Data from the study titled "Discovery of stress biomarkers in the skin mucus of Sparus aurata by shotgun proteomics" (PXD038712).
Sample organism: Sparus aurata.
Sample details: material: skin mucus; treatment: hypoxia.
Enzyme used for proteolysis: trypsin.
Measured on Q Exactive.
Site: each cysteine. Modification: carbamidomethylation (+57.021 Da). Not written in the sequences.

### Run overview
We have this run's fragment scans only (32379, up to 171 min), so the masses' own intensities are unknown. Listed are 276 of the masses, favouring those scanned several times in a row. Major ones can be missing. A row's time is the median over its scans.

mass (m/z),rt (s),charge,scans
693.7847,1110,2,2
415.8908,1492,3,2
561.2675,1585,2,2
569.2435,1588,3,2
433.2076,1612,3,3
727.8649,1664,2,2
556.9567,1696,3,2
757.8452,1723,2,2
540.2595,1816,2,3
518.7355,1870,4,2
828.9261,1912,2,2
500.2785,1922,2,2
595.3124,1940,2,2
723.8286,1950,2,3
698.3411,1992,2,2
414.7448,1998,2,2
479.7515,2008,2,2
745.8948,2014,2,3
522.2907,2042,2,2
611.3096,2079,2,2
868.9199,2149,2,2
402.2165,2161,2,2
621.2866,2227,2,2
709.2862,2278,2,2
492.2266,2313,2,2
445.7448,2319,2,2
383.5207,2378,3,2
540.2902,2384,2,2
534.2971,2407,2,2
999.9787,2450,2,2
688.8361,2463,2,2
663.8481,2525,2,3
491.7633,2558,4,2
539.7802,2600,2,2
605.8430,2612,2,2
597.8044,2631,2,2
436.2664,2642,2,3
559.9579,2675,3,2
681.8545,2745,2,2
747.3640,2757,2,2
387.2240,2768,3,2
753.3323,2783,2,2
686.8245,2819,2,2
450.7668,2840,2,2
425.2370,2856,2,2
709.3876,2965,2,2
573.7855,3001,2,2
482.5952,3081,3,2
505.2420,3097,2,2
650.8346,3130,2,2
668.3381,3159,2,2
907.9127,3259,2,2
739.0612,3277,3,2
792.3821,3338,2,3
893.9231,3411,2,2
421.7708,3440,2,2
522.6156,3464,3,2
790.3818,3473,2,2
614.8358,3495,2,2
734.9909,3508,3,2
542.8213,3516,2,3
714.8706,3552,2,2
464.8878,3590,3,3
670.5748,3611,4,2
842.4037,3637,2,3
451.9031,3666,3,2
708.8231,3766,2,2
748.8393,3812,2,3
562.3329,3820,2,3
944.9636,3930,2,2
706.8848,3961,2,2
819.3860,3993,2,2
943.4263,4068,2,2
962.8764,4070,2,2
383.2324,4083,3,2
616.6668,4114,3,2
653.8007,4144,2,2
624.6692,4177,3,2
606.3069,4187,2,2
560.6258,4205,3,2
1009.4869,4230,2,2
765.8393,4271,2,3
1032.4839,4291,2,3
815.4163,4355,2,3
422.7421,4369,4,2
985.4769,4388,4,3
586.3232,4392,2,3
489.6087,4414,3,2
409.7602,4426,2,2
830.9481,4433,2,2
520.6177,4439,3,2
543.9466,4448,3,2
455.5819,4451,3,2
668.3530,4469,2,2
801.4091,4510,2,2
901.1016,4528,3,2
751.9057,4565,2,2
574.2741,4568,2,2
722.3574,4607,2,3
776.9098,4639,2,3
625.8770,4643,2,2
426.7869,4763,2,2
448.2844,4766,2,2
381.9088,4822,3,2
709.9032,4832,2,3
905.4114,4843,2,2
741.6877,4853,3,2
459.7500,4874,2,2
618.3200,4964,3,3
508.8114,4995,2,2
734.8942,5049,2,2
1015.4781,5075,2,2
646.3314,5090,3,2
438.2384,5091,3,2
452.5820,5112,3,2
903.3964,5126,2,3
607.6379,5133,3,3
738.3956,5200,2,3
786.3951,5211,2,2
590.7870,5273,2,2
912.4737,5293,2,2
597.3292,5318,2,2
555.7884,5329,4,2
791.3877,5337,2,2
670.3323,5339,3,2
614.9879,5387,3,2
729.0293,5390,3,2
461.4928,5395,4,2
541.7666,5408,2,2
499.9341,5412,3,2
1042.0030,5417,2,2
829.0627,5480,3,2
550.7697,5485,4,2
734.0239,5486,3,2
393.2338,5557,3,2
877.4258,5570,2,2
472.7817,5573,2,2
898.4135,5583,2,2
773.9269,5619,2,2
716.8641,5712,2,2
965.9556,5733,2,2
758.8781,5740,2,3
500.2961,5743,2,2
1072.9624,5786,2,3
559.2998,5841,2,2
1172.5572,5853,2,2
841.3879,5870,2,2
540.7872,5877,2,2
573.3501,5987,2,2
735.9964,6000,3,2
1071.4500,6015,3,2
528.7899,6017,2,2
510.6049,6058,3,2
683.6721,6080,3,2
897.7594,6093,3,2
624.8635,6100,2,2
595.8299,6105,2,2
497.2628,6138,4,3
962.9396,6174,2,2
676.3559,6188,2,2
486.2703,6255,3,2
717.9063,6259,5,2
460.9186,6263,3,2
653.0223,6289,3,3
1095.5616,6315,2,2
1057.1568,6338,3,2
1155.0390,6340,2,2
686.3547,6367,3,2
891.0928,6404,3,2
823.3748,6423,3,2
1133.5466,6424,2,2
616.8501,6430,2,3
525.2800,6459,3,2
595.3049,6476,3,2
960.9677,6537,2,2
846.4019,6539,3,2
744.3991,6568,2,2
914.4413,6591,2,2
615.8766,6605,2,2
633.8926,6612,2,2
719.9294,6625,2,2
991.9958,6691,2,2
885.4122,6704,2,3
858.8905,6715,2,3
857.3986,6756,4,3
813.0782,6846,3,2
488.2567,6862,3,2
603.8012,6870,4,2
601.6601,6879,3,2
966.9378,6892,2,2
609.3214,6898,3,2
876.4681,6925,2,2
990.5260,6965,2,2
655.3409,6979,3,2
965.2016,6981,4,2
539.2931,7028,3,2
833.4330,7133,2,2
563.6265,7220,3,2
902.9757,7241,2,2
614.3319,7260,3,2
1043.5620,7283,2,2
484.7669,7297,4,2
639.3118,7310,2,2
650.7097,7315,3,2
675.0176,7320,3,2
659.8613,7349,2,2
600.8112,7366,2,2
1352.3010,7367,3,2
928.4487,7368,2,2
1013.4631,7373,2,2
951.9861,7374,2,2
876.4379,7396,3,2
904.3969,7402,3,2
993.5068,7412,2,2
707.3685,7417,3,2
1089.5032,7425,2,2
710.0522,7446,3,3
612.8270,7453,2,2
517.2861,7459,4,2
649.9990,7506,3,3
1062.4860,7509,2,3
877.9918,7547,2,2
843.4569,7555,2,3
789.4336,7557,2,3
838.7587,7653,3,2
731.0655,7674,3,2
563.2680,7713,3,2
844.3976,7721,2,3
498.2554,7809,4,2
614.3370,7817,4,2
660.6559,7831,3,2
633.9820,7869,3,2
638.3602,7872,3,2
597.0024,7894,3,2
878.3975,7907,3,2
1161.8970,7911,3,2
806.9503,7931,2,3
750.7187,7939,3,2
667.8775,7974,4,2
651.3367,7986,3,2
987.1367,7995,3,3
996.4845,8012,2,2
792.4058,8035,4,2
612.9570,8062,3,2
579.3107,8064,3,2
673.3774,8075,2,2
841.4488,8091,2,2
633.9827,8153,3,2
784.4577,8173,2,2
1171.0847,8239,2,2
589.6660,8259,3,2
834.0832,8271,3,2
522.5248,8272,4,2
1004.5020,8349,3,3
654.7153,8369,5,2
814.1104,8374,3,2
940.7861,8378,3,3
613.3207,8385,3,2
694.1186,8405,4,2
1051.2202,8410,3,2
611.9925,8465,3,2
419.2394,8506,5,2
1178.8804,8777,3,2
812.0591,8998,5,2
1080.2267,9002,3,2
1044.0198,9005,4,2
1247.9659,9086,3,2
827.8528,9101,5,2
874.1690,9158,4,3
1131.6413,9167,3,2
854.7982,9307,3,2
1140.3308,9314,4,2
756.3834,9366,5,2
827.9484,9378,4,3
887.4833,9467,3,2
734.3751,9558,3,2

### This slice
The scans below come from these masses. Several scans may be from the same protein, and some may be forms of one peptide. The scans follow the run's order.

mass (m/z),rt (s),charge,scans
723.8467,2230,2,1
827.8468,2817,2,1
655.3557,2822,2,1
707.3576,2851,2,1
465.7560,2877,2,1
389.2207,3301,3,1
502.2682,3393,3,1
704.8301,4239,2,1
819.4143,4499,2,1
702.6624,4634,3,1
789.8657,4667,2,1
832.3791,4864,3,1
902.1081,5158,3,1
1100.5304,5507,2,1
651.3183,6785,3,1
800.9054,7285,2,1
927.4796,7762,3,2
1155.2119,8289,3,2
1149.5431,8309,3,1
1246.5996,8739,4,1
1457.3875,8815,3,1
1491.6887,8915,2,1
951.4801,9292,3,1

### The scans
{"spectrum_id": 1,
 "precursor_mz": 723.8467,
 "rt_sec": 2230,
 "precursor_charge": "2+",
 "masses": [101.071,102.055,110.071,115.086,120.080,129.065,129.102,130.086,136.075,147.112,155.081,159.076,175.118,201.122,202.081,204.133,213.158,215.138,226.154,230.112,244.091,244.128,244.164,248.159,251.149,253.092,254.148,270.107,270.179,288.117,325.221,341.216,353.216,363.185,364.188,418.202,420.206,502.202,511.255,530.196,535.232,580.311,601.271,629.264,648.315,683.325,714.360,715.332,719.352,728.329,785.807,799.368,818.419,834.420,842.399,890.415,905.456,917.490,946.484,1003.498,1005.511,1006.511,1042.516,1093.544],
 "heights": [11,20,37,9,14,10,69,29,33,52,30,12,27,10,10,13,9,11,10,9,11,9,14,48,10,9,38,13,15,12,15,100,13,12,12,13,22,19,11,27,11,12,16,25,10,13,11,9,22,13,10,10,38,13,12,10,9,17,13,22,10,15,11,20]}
Matched peaks:
m/z 129.102: y1-H2O
m/z 147.112: y1
m/z 248.159: y2
m/z 818.419: y8
m/z 110.071: immonium H
m/z 136.075: immonium Y
m/z 130.086: y1-NH3
m/z 530.196: b4
m/z 629.264: b5
m/z 420.206: y4
m/z 719.352: y7
m/z 502.202: a4
m/z 917.490: y9
m/z 601.271: a5
m/z 270.179: internal-VVA
m/z 728.329: b6
m/z 363.185: y3
m/z 535.232: y5
m/z 799.368: b7
m/z 648.315: y6
m/z 715.332: precursor-NH3²⁺
ID: YNDHVVALDGDTK
Assignment confidence: almost certain, 99%
Next best: -

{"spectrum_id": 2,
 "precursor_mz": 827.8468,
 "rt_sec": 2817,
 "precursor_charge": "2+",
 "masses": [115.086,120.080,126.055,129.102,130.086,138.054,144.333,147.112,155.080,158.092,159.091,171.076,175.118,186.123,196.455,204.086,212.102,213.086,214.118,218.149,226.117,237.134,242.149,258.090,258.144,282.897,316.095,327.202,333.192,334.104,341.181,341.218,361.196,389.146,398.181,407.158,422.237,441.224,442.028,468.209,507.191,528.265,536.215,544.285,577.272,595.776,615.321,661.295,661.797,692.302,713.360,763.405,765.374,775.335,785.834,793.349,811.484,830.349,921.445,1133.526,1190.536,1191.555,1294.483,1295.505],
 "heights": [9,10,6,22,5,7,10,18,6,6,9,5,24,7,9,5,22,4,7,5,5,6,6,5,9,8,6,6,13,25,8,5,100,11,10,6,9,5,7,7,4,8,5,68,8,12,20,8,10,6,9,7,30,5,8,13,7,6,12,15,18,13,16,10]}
Matched peaks:
m/z 361.196: y2
m/z 334.104: b3
m/z 175.118: y1
m/z 1190.536: y10
m/z 1294.483: b12
m/z 1133.526: y9
m/z 793.349: y6
m/z 921.445: y7
m/z 595.776: y10²⁺
m/z 661.797: y11²⁺ M+1
m/z 159.091: immonium W
m/z 577.272: y4
m/z 661.295: y11²⁺
m/z 341.181: internal-PDK
m/z 692.302: y5
m/z 316.095: b3-H2O
m/z 158.092: y1-NH3
m/z 775.335: y6-H2O
ID: MSDMGPDKTDTDWR
Assignment confidence: almost certain, 99%
Next best: -

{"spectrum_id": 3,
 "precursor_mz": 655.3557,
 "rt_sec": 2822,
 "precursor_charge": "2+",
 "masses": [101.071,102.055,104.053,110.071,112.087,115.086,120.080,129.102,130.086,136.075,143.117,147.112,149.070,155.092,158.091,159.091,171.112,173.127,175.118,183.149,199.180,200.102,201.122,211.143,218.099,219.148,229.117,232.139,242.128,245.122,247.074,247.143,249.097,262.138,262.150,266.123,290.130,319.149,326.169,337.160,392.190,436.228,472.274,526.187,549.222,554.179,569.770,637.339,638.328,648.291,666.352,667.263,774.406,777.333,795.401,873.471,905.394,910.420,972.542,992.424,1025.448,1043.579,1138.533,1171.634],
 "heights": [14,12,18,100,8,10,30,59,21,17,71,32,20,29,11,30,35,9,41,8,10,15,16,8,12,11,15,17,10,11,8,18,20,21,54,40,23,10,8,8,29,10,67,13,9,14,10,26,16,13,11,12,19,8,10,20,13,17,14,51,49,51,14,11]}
Matched peaks:
m/z 110.071: immonium H
m/z 262.150: y2
m/z 1043.579: y10
m/z 175.118: y1
m/z 266.123: b2
m/z 249.097: b2-NH3
m/z 873.471: y8
m/z 774.406: y7
m/z 972.542: y9
m/z 101.071: immonium Q
m/z 158.091: y1-NH3
m/z 245.122: y2-NH3
m/z 1171.634: y11
m/z 436.228: b4
m/z 319.149: b3-H2O
m/z 337.160: b3
m/z 112.087: immonium R-NH3
ID: HQAVVANVLDSR selected as M+1
Assignment confidence: almost certain, 99%
Next best: -

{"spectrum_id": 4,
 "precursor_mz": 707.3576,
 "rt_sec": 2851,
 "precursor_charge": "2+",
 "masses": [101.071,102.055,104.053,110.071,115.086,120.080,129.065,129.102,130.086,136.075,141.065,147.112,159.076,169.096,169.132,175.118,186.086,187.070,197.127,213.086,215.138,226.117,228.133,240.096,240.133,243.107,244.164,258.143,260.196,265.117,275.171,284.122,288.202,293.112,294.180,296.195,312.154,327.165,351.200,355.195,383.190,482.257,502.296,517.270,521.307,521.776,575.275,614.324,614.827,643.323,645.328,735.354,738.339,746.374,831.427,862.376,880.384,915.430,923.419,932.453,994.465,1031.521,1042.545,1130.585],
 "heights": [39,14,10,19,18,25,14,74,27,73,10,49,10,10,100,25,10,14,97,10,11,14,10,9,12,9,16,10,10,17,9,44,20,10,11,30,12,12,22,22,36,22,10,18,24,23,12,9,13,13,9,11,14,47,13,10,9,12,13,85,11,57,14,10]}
Matched peaks:
m/z 932.453: y7
m/z 129.102: y1-H2O
m/z 1031.521: y8
m/z 147.112: y1
m/z 746.374: y6
m/z 284.122: b3
m/z 101.071: immonium Q
m/z 383.190: b4
m/z 296.195: internal-PVV
m/z 130.086: y1-NH3
m/z 355.195: a4
m/z 482.257: b5
m/z 517.270: y4
m/z 187.070: b2
m/z 614.827: y10²⁺ M+1
m/z 915.430: y7-NH3
m/z 312.154: internal-DPV
m/z 994.465: b9-NH3
m/z 159.076: a2
m/z 1130.585: y9
m/z 258.143: y2-NH3
m/z 614.324: y10²⁺
m/z 645.328: y5
m/z 275.171: y2
ID: ADPVVWTQNQQK
Assignment confidence: almost certain, 99%
Next best: -

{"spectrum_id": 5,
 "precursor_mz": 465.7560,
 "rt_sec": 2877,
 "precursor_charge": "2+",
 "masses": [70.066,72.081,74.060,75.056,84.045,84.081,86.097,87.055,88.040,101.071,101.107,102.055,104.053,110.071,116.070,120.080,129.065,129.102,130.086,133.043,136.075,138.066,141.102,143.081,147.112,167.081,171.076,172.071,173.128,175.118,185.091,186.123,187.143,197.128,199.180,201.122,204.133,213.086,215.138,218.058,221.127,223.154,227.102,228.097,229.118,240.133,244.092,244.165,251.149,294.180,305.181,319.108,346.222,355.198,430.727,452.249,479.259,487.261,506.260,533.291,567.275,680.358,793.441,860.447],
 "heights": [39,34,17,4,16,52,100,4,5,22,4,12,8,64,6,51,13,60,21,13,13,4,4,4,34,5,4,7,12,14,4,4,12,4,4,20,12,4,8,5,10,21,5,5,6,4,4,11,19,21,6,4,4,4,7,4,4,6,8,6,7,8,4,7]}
Matched peaks:
m/z 86.097: immonium L/I
m/z 110.071: immonium H
m/z 129.102: y1-H2O
m/z 84.081: immonium K-NH3
m/z 120.080: immonium F
m/z 147.112: y1
m/z 130.086: y1-NH3
m/z 223.154: a2
m/z 201.122: internal-ID-CO
m/z 251.149: b2
m/z 74.060: immonium T
m/z 204.133: y2
m/z 680.358: y6
m/z 567.275: y5
m/z 229.118: internal-ID
m/z 305.181: y3
m/z 88.040: immonium D
m/z 240.133: b4²⁺
m/z 479.259: b4
m/z 452.249: y4
m/z 101.107: immonium K
m/z 793.441: y7
m/z 346.222: b3-H2O
m/z 186.123: y2-H2O
ID: HLIDFTGK
Assignment confidence: almost certain, 99%
Next best: -

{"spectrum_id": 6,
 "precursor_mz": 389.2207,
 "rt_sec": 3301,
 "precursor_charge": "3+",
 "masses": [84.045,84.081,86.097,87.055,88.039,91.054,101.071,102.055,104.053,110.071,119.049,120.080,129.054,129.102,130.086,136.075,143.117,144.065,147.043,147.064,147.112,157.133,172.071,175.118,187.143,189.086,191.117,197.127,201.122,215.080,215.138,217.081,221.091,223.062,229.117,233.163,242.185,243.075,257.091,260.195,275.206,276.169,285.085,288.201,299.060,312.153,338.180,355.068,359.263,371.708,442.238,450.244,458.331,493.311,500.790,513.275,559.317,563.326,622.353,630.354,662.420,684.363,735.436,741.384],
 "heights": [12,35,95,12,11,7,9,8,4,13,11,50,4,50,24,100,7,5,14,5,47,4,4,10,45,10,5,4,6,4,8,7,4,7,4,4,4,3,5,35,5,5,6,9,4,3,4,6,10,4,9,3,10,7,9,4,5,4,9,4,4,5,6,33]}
Matched peaks:
m/z 86.097: immonium L/I
m/z 120.080: immonium F
m/z 129.102: y1-H2O
m/z 147.112: y1
m/z 187.143: a2
m/z 84.081: immonium K-NH3
m/z 130.086: y1-NH3
m/z 84.045: immonium E-H2O
m/z 88.039: immonium D
m/z 622.353: y5
m/z 215.138: b2
m/z 102.055: immonium E
m/z 493.311: y4
m/z 735.436: y6
m/z 275.206: y2
m/z 197.127: b2-H2O
m/z 312.153: b3-H2O
ID: TLDTLEAFKK
Assignment confidence: almost certain, 99%
Next best: -

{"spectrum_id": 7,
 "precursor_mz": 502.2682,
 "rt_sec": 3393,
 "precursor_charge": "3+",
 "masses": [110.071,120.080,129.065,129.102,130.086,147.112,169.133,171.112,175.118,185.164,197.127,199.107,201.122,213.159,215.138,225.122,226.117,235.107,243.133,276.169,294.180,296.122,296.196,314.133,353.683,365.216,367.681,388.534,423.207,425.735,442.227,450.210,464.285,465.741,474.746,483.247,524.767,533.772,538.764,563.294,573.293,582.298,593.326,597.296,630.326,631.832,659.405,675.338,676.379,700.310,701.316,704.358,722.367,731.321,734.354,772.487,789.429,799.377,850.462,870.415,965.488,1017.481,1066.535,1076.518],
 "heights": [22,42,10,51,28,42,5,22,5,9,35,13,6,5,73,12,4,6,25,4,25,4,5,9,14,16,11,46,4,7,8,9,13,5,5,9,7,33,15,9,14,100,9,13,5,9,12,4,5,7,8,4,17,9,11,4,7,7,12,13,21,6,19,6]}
Matched peaks:
m/z 582.298: y10²⁺
m/z 215.138: a2
m/z 129.102: y1-H2O
m/z 388.534: y10³⁺
m/z 147.112: y1
m/z 120.080: immonium F
m/z 197.127: internal-VP
m/z 533.772: y9²⁺
m/z 130.086: y1-NH3
m/z 243.133: b2
m/z 294.180: y2
m/z 171.112: internal-VA
m/z 965.488: y8
m/z 1066.535: y9
m/z 722.367: y6
m/z 365.216: y3
m/z 573.293: y10-H2O²⁺
m/z 464.285: y4
m/z 199.107: internal-PT
m/z 850.462: y7
m/z 225.122: b2-H2O
m/z 631.832: y11²⁺
m/z 593.326: y5
m/z 185.164: internal-IV-CO
m/z 314.133: internal-PTD
m/z 483.247: y8²⁺
m/z 442.227: internal-PTDK
m/z 700.310: internal-PTDKEE
m/z 524.767: y9-H2O²⁺
m/z 425.735: y7²⁺
m/z 169.133: internal-VP-CO
m/z 213.159: internal-IV
m/z 276.169: y2-H2O
m/z 296.122: internal-PTD-H2O
m/z 704.358: y6-H2O
ID: EIVPTDKEEVAFK
Assignment confidence: almost certain, 99%
Next best: -
Likely co-fragmented peptide: IRPDDHITIQGLK/3 at m/z 502.62, with b5 597.296, y6 659.405, b6 734.354, y7 772.487

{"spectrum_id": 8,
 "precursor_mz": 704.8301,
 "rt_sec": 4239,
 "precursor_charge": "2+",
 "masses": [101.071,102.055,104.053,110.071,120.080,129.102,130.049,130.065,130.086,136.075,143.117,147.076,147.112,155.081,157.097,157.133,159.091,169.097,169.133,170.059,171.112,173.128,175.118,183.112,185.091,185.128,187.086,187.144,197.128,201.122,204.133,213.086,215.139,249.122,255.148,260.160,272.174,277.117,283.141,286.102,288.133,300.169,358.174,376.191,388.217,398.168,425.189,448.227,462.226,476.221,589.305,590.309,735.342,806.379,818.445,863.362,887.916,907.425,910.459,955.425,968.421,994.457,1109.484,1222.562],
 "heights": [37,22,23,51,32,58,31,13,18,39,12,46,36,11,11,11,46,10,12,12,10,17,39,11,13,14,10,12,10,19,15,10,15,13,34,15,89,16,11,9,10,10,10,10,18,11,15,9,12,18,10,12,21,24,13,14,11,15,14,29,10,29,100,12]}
Matched peaks:
m/z 1109.484: y10
m/z 272.174: a2
m/z 159.091: immonium W
m/z 175.118: y1
m/z 994.457: y9
m/z 806.379: y7
m/z 102.055: immonium E
m/z 735.342: y6
m/z 907.425: y8
m/z 1222.562: y11
m/z 462.226: y4
m/z 300.169: b2
m/z 358.174: y3-NH3
ID: WIDSTACLSAER
Assignment confidence: almost certain, 99%
Next best: -

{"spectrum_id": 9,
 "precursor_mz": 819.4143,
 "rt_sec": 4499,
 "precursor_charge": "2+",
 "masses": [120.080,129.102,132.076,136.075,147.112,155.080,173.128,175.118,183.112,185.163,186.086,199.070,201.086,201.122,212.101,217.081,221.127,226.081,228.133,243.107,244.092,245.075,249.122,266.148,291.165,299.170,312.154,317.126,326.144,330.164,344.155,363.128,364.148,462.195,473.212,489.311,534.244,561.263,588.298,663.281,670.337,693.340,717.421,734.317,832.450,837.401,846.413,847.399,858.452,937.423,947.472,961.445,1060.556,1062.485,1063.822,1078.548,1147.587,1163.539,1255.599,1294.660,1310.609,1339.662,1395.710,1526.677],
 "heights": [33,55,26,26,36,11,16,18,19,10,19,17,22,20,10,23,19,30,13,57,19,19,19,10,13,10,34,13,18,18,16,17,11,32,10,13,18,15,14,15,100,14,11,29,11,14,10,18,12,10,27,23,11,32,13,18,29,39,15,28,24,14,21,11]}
Matched peaks:
m/z 243.107: b2
m/z 129.102: y1-H2O
m/z 147.112: y1
m/z 120.080: immonium F
m/z 226.081: b2-NH3
m/z 1147.587: y10
m/z 1294.660: y11
m/z 947.472: y8
m/z 1395.710: y12
m/z 326.144: b3-H2O
m/z 344.155: b3
m/z 489.311: y4
m/z 832.450: y7
m/z 717.421: y6
m/z 1060.556: y9
m/z 473.212: b4-H2O
ID: NQTFSIDDIDSVRK
Assignment confidence: highly likely, 90%
Next best: -
Likely co-fragmented peptide: ISEFTTNLAEEEEK/2 at m/z 820.39, with b2 201.122, b3 330.164, y5 663.281, y6 734.317, y7 847.399, y8 961.445, y9 1062.485, y10 1163.539, y11 1310.609, y13 1526.677

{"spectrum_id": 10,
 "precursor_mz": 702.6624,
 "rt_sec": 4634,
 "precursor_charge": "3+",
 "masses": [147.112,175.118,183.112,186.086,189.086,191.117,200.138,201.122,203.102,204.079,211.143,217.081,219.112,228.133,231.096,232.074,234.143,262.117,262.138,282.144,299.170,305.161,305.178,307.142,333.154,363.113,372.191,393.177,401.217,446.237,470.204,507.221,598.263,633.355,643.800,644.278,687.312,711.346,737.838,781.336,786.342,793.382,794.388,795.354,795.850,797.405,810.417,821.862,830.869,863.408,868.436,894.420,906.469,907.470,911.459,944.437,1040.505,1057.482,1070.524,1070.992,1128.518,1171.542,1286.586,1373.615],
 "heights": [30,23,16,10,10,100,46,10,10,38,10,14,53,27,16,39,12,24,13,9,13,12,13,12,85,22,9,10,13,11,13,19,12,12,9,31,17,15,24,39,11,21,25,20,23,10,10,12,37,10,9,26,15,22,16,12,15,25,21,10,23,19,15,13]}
Matched peaks:
m/z 191.117: a2
m/z 333.154: b3
m/z 219.112: b2
m/z 200.138: internal-NL-CO
m/z 781.336: y6
m/z 830.869: y15²⁺
m/z 644.278: y5
m/z 147.112: y1
m/z 228.133: internal-NL
m/z 894.420: y7
m/z 1057.482: y8
m/z 737.838: y13²⁺
m/z 262.117: internal-FN
m/z 795.850: y14²⁺ M+1
m/z 1128.518: y9
m/z 795.354: y14²⁺
m/z 507.221: y4
m/z 687.312: y12²⁺
m/z 1286.586: y11
m/z 217.081: internal-DT
m/z 262.138: y2
m/z 299.170: internal-NLA
m/z 1373.615: y12
m/z 944.437: y17²⁺
m/z 305.161: a3
m/z 821.862: y15-H2O²⁺
m/z 786.342: y14-H2O²⁺
m/z 446.237: b4
m/z 189.086: internal-TS
m/z 393.177: y3
m/z 643.800: y11²⁺
ID: AFNLADTSGTAYIHHNMDK
Assignment confidence: almost certain, 99%
Next best: -

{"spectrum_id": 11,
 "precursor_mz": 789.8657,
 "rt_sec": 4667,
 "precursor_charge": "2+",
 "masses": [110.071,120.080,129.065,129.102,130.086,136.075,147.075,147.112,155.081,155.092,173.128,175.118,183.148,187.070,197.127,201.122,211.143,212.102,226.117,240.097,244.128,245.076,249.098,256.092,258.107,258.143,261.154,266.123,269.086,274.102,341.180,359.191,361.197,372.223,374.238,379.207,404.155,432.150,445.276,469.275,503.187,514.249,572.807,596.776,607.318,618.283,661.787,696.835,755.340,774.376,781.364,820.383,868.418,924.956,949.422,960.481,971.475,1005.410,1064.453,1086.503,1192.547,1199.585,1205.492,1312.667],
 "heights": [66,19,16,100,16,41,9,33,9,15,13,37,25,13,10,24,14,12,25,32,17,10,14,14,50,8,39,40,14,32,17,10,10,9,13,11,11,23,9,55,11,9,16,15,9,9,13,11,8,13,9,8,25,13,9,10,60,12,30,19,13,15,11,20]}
Matched peaks:
m/z 129.102: y1-H2O
m/z 261.154: y2
m/z 147.112: y1
m/z 274.102: b3
m/z 1064.453: y9
m/z 244.128: y2-NH3
m/z 130.086: y1-NH3
m/z 596.776: y10²⁺
m/z 256.092: b3-H2O
m/z 187.070: b2
m/z 1192.547: y10
m/z 374.238: y3
m/z 1005.410: b9
m/z 696.835: y12²⁺
m/z 1205.492: b11
m/z 445.276: y4
m/z 949.422: y8
m/z 820.383: y7
ID: ADSLKDEMDEALNK
Assignment confidence: almost certain, 99%
Next best: -
Likely co-fragmented peptide: HQLIDPVENLEDR/2 at m/z 789.40, with y1 175.118, b2 266.123, b3 379.207, b5 607.318, y8 971.475, y9 1086.503, y10 1199.585, y11 1312.667

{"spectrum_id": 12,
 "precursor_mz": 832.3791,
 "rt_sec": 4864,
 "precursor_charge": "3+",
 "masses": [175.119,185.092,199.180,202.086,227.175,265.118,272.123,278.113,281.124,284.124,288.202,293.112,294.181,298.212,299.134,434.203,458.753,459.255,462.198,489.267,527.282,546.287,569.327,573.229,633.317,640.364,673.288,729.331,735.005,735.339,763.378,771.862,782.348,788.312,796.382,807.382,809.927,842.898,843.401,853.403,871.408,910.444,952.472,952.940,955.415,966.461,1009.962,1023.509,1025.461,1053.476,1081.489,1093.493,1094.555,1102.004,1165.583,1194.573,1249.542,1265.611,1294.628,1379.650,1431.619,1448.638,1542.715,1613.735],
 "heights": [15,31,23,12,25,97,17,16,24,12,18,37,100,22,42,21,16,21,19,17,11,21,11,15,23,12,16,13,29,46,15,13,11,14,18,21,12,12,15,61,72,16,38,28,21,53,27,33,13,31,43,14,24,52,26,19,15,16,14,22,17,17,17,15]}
Matched peaks:
m/z 294.181: y2
m/z 265.118: a2
m/z 871.408: y16²⁺
m/z 966.461: y8
m/z 1102.004: y20²⁺
m/z 735.339: y20³⁺ M+1
m/z 1081.489: y9
m/z 299.134: internal-PSN
m/z 293.112: b2
m/z 185.092: internal-PS
m/z 1053.476: y19²⁺
m/z 735.005: y20³⁺
m/z 952.940: y17²⁺
m/z 1009.962: y18²⁺
m/z 281.124: internal-PSN-H2O
m/z 1379.650: y12
m/z 807.382: y14²⁺
m/z 462.198: internal-PSNY
m/z 1194.573: y10
m/z 1542.715: y13
m/z 278.113: internal-NY
m/z 1265.611: y11
m/z 843.401: y15²⁺ M+1
m/z 573.229: b5-H2O
m/z 1093.493: y20-NH3²⁺
m/z 771.862: y13²⁺
m/z 842.898: y15²⁺
ID: YEPSNYGAAYNAIDGNRETDFK
Assignment confidence: almost certain, 99%
Next best: -

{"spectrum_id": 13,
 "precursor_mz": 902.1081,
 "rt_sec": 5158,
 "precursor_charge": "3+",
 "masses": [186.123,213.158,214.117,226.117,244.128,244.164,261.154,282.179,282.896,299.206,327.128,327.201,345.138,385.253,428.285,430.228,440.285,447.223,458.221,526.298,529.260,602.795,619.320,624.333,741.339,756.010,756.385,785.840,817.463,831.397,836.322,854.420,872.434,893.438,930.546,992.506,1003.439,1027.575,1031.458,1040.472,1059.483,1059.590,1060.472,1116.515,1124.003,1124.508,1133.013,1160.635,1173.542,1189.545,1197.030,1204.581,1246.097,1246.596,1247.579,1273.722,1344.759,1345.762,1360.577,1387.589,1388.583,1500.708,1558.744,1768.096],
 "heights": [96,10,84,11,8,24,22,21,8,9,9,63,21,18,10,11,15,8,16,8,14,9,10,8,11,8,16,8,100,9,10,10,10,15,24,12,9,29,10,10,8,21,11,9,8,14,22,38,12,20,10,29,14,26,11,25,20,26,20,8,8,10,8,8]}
Matched peaks:
m/z 186.123: a2
m/z 214.117: b2
m/z 327.201: b3
m/z 1204.581: y10
m/z 1246.596: y21²⁺ M+1
m/z 261.154: y2
m/z 1133.013: y19²⁺
m/z 1189.545: y20²⁺
m/z 756.385: y6
m/z 440.285: b4
m/z 893.438: y7
m/z 1124.508: y19-NH3²⁺
m/z 1246.097: y21²⁺
m/z 992.506: y8
m/z 1500.708: b13
m/z 1031.458: y18-NH3²⁺
m/z 213.158: internal-VI
m/z 619.320: y5
m/z 299.206: a3
m/z 602.795: y10²⁺
m/z 244.128: y2-NH3
m/z 1124.003: y19-H2O²⁺
m/z 447.223: y7²⁺
ID: NVIIWGNHSSTQYPDVHHCVVNK
Assignment confidence: highly likely, 90%
Next best: -

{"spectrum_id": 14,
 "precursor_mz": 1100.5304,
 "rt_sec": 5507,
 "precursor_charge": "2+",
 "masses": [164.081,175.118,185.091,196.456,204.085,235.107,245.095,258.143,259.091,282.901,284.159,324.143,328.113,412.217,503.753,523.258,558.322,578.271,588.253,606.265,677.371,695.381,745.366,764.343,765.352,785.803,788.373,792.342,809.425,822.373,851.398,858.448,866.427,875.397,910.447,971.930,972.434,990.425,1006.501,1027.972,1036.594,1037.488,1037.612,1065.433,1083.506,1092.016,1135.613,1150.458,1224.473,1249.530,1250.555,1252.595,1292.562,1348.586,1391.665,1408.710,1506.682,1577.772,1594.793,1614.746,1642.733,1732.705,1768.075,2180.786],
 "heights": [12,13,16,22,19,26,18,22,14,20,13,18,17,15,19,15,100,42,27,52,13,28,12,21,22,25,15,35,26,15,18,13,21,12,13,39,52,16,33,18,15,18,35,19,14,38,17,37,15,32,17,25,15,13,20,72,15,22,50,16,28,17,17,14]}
Matched peaks:
m/z 558.322: y5
m/z 1408.710: y13
m/z 606.265: b5
m/z 1594.793: y14
m/z 578.271: a5
m/z 1092.016: precursor-NH3²⁺
m/z 792.342: b6
m/z 695.381: y6
m/z 1642.733: b14
m/z 588.253: b5-H2O
m/z 235.107: b2
m/z 809.425: y7
m/z 258.143: y2-NH3
m/z 1577.772: y14-NH3
m/z 764.343: a6
m/z 866.427: y15²⁺
m/z 1065.433: b9
m/z 324.143: internal-HW
m/z 1135.613: y10
m/z 185.091: internal-PS
m/z 1614.746: a14
m/z 1292.562: b11
m/z 412.217: internal-PSVQ
m/z 284.159: internal-PSV
m/z 677.371: y6-H2O
ID: AYFSHWGTDLNVNHPSVQK
Assignment confidence: almost certain, 99%
Next best: -

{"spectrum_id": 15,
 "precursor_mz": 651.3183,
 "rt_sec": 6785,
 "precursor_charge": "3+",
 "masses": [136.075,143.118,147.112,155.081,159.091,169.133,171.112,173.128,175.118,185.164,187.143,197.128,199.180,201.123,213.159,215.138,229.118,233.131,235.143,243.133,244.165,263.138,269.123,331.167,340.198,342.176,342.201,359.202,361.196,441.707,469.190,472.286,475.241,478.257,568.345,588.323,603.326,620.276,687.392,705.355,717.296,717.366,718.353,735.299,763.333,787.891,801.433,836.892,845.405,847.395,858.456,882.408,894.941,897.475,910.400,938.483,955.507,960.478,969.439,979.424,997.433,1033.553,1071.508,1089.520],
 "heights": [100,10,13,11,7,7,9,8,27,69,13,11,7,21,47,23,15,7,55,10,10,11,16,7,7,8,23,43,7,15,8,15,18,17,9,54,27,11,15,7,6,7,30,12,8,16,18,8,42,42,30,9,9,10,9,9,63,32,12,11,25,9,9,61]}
Matched peaks:
m/z 136.075: immonium Y
m/z 185.164: internal-VL-CO
m/z 955.507: y8
m/z 235.143: a2
m/z 588.323: y4
m/z 213.159: internal-VL
m/z 845.405: y14²⁺
m/z 858.456: y7
m/z 175.118: y1
m/z 997.433: b8
m/z 801.433: y6
m/z 475.241: y3
m/z 478.257: y8²⁺
m/z 787.891: y13²⁺
m/z 269.123: internal-PGN
m/z 687.392: y5
m/z 969.439: a8
m/z 155.081: internal-PG
m/z 979.424: b8-H2O
m/z 263.138: b2
m/z 938.483: y8-NH3
m/z 910.400: b7
m/z 882.408: a7
m/z 894.941: y15²⁺
m/z 836.892: y14-NH3²⁺
m/z 763.333: b6
m/z 361.196: y2
m/z 159.091: immonium W
ID: YVDDRNFSPGNVLNWR
Assignment confidence: almost certain, 99%
Next best: -

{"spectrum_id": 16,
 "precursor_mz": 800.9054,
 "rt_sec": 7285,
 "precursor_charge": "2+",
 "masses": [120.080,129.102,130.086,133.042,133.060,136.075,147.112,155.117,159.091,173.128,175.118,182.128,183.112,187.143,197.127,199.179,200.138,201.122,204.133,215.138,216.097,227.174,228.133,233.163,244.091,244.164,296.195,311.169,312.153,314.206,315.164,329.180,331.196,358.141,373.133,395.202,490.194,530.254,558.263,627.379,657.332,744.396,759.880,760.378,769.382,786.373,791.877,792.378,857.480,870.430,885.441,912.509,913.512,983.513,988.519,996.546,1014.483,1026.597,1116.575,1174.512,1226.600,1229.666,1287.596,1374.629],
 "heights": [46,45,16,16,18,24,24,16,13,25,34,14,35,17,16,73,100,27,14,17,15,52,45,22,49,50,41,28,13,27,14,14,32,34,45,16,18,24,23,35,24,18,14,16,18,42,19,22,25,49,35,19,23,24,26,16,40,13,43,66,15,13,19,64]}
Matched peaks:
m/z 199.179: a2
m/z 1174.512: y9
m/z 1374.629: y11
m/z 227.174: b2
m/z 786.373: y6
m/z 296.195: b3-H2O
m/z 1014.483: y8
m/z 885.441: y7
m/z 175.118: y1
m/z 314.206: b3
m/z 657.332: y5
m/z 136.075: immonium Y
m/z 558.263: y4
m/z 1287.596: y10
m/z 490.194: internal-SLCE
m/z 395.202: y3
m/z 133.042: immonium C(cam)
ID: ILSLCEVEVYGYR
Assignment confidence: almost certain, 99%
Next best: -

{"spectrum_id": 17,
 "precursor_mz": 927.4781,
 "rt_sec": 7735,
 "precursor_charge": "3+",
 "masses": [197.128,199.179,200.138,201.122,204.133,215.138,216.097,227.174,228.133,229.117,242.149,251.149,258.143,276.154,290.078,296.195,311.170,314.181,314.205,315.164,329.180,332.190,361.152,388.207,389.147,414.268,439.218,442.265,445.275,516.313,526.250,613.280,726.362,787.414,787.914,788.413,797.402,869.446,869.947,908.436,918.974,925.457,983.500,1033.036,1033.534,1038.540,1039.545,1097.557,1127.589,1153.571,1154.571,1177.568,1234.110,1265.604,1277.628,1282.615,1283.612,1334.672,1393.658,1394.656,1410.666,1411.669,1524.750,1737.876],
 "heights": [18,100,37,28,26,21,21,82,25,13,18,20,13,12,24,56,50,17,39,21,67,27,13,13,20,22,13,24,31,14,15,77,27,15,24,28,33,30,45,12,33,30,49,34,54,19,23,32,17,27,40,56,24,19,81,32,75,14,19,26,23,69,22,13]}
Compared with scan 16, this peptide measures about 1179.62 Da heavier. The peaks in common include scan 16's b2 and b3. Shifted by that mass: that scan's y4 to 1737.876 (y16 here).
Matched peaks:
m/z 199.179: a2
m/z 227.174: b2
m/z 1277.628: y23²⁺
m/z 1177.568: y21²⁺
m/z 296.195: b3-H2O
m/z 1033.534: y19²⁺ M+1
m/z 983.500: y18²⁺
m/z 869.947: y16²⁺ M+1
m/z 314.205: b3
m/z 1033.036: y19²⁺
m/z 918.974: y17²⁺
m/z 1097.557: y20²⁺
m/z 445.275: y4
m/z 869.446: y16²⁺
m/z 788.413: y15²⁺ M+1
m/z 332.190: y3
m/z 204.133: y2
m/z 1234.110: y22²⁺
m/z 787.914: y15²⁺
m/z 315.164: y3-NH3
m/z 389.147: internal-CEV
m/z 314.181: y3-H2O
m/z 516.313: y5
m/z 361.152: internal-SLC
m/z 1737.876: y16
ID: ILSLCEVEVYGYRAPTGENLALQGK
Assignment confidence: almost certain, 99%
Next best: -

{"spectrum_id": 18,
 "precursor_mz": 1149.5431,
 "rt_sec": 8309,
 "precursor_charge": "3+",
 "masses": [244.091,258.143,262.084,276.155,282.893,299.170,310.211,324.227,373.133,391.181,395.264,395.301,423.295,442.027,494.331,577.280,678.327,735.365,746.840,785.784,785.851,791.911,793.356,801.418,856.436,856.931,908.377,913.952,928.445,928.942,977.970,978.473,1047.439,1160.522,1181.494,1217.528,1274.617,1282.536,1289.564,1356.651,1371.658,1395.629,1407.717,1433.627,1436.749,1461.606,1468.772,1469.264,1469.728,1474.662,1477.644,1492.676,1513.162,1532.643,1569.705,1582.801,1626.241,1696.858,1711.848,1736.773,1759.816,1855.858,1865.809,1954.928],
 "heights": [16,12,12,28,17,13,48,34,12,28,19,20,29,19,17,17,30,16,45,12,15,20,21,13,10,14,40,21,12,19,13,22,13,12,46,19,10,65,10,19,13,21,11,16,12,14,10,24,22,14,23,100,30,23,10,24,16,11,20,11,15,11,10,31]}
Matched peaks:
m/z 1492.676: y13
m/z 1282.536: y11
m/z 310.211: b3
m/z 1181.494: y10
m/z 746.840: y13²⁺
m/z 908.377: y8
m/z 324.227: internal-PLL
m/z 1954.928: b17
m/z 678.327: y6
m/z 423.295: b4
m/z 276.155: y2
m/z 391.181: y3
m/z 1582.801: b14
m/z 1469.728: b13
m/z 978.473: b17²⁺ M+1
m/z 793.356: y7
m/z 1395.629: y12
m/z 1711.848: b15
m/z 395.301: a4
m/z 791.911: b14²⁺
m/z 1356.651: b12
m/z 395.264: internal-PLLA
m/z 494.331: b5
m/z 577.280: y5
m/z 1433.627: y24²⁺
m/z 735.365: b13²⁺
m/z 244.091: internal-EN
m/z 856.931: b15²⁺ M+1
m/z 1474.662: y13-H2O
m/z 977.970: b17²⁺
m/z 262.084: internal-TC
m/z 373.133: internal-ENE
m/z 258.143: y2-H2O
m/z 856.436: b15²⁺
ID: VPLLASEDMREDLIENEPITCIDDTSVDEK
Assignment confidence: almost certain, 99%
Next best: -

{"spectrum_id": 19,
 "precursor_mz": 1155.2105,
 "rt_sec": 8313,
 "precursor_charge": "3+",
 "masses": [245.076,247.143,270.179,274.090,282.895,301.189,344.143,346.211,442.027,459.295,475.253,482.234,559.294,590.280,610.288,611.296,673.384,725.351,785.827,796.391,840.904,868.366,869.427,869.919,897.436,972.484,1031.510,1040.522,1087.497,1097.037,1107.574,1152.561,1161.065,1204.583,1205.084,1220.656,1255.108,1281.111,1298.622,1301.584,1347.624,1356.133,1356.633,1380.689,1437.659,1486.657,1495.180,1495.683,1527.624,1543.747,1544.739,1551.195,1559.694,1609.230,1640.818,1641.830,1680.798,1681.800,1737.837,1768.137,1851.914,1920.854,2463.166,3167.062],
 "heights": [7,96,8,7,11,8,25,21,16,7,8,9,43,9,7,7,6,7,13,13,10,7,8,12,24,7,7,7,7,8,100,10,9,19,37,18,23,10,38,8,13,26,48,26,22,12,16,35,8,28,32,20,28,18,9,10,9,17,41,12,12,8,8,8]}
Matched peaks:
m/z 1107.574: y10
m/z 247.143: b2
m/z 1356.633: y24²⁺ M+1
m/z 1737.837: y15
m/z 1298.622: y23²⁺
m/z 1205.084: y21²⁺ M+1
m/z 1495.683: y26²⁺ M+1
m/z 1544.739: y13 M+1
m/z 1559.694: y27²⁺
m/z 1543.747: y13
m/z 1380.689: y12
m/z 1356.133: y24²⁺
m/z 344.143: internal-VED
m/z 897.436: y8
m/z 1255.108: y22²⁺
m/z 1437.659: y25²⁺
m/z 346.211: b3
m/z 1551.195: y27-NH3²⁺
m/z 1204.583: y21²⁺
m/z 1609.230: y28²⁺
m/z 1220.656: y11
m/z 1681.800: y14 M+1
m/z 1495.180: y26²⁺
m/z 796.391: y7
m/z 1347.624: y24-NH3²⁺
m/z 1486.657: y26-NH3²⁺
m/z 1152.561: y20-NH3²⁺
m/z 840.904: y14²⁺
m/z 1161.065: y20²⁺
m/z 1680.798: y14
m/z 482.234: y4
m/z 590.280: b5
m/z 1097.037: y19²⁺
m/z 1920.854: b17
m/z 475.253: b4
m/z 245.076: internal-ED
m/z 610.288: y5
m/z 1031.510: y18-NH3²⁺
m/z 868.366: b7
ID: FVVEDYDSTSQNDLIGHYCLPLTSVQSGYR
Assignment confidence: almost certain, 99%
Next best: -

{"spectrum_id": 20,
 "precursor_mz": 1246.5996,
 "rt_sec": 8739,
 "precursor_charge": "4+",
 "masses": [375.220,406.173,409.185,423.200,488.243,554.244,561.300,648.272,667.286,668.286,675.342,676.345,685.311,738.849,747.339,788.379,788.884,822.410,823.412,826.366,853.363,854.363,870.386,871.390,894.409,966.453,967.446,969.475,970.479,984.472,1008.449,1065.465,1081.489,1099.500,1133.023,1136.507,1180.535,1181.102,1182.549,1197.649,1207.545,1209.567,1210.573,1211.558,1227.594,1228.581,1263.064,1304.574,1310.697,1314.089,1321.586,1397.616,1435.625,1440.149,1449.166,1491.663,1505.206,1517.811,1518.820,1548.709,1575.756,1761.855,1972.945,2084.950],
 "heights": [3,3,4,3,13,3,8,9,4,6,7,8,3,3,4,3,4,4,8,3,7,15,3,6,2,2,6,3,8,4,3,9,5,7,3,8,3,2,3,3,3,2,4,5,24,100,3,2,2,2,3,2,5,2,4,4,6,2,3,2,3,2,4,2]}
Matched peaks: no assignments
ID: unknown

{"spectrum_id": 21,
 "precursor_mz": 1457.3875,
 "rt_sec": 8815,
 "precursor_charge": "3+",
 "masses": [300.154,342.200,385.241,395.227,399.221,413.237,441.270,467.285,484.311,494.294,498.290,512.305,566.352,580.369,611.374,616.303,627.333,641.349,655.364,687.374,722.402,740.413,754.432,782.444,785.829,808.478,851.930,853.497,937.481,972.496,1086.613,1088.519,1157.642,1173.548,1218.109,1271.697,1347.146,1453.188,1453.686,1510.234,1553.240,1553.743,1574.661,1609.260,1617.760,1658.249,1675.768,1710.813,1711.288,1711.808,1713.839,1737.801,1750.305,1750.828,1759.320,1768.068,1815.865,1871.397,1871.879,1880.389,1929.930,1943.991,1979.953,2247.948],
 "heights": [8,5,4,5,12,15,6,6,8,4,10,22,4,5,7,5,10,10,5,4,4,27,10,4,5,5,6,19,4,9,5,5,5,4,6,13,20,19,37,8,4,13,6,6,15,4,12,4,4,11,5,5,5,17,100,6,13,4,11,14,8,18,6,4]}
Matched peaks: no assignments
ID: no peptide assigned

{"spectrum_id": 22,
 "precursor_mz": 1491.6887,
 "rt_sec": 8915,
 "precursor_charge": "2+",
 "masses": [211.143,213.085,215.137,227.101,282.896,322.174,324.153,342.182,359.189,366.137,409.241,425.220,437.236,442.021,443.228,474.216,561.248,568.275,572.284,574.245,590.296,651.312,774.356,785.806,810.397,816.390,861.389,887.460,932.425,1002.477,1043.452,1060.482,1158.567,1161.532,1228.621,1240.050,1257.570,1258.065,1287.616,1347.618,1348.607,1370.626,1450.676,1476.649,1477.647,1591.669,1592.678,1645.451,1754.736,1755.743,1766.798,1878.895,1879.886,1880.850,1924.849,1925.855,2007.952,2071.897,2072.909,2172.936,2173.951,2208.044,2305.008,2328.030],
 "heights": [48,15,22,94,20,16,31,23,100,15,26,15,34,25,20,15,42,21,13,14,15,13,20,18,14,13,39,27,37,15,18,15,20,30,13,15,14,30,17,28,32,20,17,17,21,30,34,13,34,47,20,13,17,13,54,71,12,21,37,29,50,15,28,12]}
Matched peaks:
m/z 359.189: y3
m/z 1925.855: y17 M+1
m/z 1924.849: y17
m/z 1755.743: y15 M+1
m/z 561.248: y5
m/z 861.389: y8
m/z 2072.909: y18 M+1
m/z 932.425: y9
m/z 1754.736: y15
m/z 437.236: internal-LPEP
m/z 1592.678: y14 M+1
m/z 324.153: internal-PEP
m/z 1161.532: y11
m/z 1591.669: y14
m/z 1258.065: y22²⁺ M+1
m/z 1347.618: y12
m/z 342.182: internal-PLM
m/z 215.137: a2
m/z 1477.647: y13 M+1
m/z 568.275: internal-PEPLM
m/z 2071.897: y18
m/z 443.228: internal-PLMT
m/z 774.356: y7
m/z 1370.626: y24²⁺
m/z 1043.452: y10-NH3
m/z 1476.649: y13
m/z 322.174: b3-H2O
m/z 590.296: internal-PLMTF
m/z 474.216: y4
m/z 1060.482: y10
m/z 1257.570: y22²⁺
m/z 810.397: b7
m/z 1228.621: b11
ID: ELPEPLMTFGLYDEWTQASNVSDPDK
Assignment confidence: almost certain, 99%
Next best: -

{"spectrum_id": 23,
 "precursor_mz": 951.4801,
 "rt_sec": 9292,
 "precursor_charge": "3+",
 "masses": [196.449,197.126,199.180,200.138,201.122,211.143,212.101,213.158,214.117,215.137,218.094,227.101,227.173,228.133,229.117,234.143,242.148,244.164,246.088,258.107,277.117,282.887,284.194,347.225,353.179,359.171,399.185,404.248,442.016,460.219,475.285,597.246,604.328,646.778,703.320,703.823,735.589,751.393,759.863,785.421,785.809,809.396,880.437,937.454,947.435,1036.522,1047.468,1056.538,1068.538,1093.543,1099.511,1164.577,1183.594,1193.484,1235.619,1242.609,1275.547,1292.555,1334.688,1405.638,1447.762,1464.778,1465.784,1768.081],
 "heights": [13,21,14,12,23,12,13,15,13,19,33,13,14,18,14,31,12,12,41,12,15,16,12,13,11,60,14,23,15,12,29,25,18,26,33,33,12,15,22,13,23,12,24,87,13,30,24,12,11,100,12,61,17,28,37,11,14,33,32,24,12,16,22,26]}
Matched peaks: no assignments
ID: unassigned

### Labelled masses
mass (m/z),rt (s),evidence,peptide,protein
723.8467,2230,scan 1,YNDHVVALDGDTK,TKT
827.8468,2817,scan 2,MSDMGPDKTDTDWR,EIF4B
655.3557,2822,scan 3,HQAVVANVLDSR selected as M+1,PPCS
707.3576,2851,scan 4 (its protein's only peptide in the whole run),ADPVVWTQNQQK,DNAJC1 (rests on one peptide)
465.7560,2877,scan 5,HLIDFTGK,cnp
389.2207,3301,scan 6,TLDTLEAFKK,cnp
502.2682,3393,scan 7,EIVPTDKEEVAFK,MDH1
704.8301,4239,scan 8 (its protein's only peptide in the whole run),WIDSTACLSAER,ACOT11 (rests on one peptide)
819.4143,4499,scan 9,NQTFSIDDIDSVRK,PLCD1
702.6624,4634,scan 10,AFNLADTSGTAYIHHNMDK,PLCD1
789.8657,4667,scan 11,ADSLKDEMDEALNK,arhgap17b
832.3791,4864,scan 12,YEPSNYGAAYNAIDGNRETDFK,F-lectin (A0A190KRF1)
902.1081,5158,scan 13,NVIIWGNHSSTQYPDVHHCVVNK,MDH1
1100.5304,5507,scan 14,AYFSHWGTDLNVNHPSVQK,Alpha-1 globin (Q19LH3)
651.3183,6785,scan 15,YVDDRNFSPGNVLNWR,Pentraxin (PTX) domain-containing protein (A0A671TR26)
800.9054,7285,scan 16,ILSLCEVEVYGYR,F-lectin (A0A190KRF1)
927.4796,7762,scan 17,ILSLCEVEVYGYRAPTGENLALQGK,F-lectin (A0A190KRF1)
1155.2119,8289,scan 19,FVVEDYDSTSQNDLIGHYCLPLTSVQSGYR,PLCD1
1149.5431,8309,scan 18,VPLLASEDMREDLIENEPITCIDDTSVDEK,PRMT5
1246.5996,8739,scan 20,no label,-
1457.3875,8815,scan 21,no label,-
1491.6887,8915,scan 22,ELPEPLMTFGLYDEWTQASNVSDPDK,arhgap17b
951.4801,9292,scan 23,no label,-

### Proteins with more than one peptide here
- Scans 5 and 6: 2 peptides of 2',3'-cyclic-nucleotide 3'-phosphodiesterase (cnp, A0A671XM69). These scans cover residues 528-545 of its 734 residues.
- Scans 7 and 13: 2 peptides of Malate dehydrogenase (MDH1, A0A671TZV7). These scans cover residues 78-90 and 191-213 of its 344 residues.
- Scans 9, 10 and 19: 3 peptides of Phosphoinositide phospholipase C (PLCD1, A0A671XDQ2). These scans cover residues 91-104, 587-605 and 762-791 of its 818 residues.
- Scans 11 and 22: 2 peptides of Rho GTPase-activating protein 17 (arhgap17b, A0A671YHQ2). These scans cover residues 171-184 and 328-353 of its 810 residues.
- Scans 12, 16 and 17: 3 peptides of F-lectin (A0A190KRF1). These scans cover residues 36-57 and 154-178 of its 312 residues.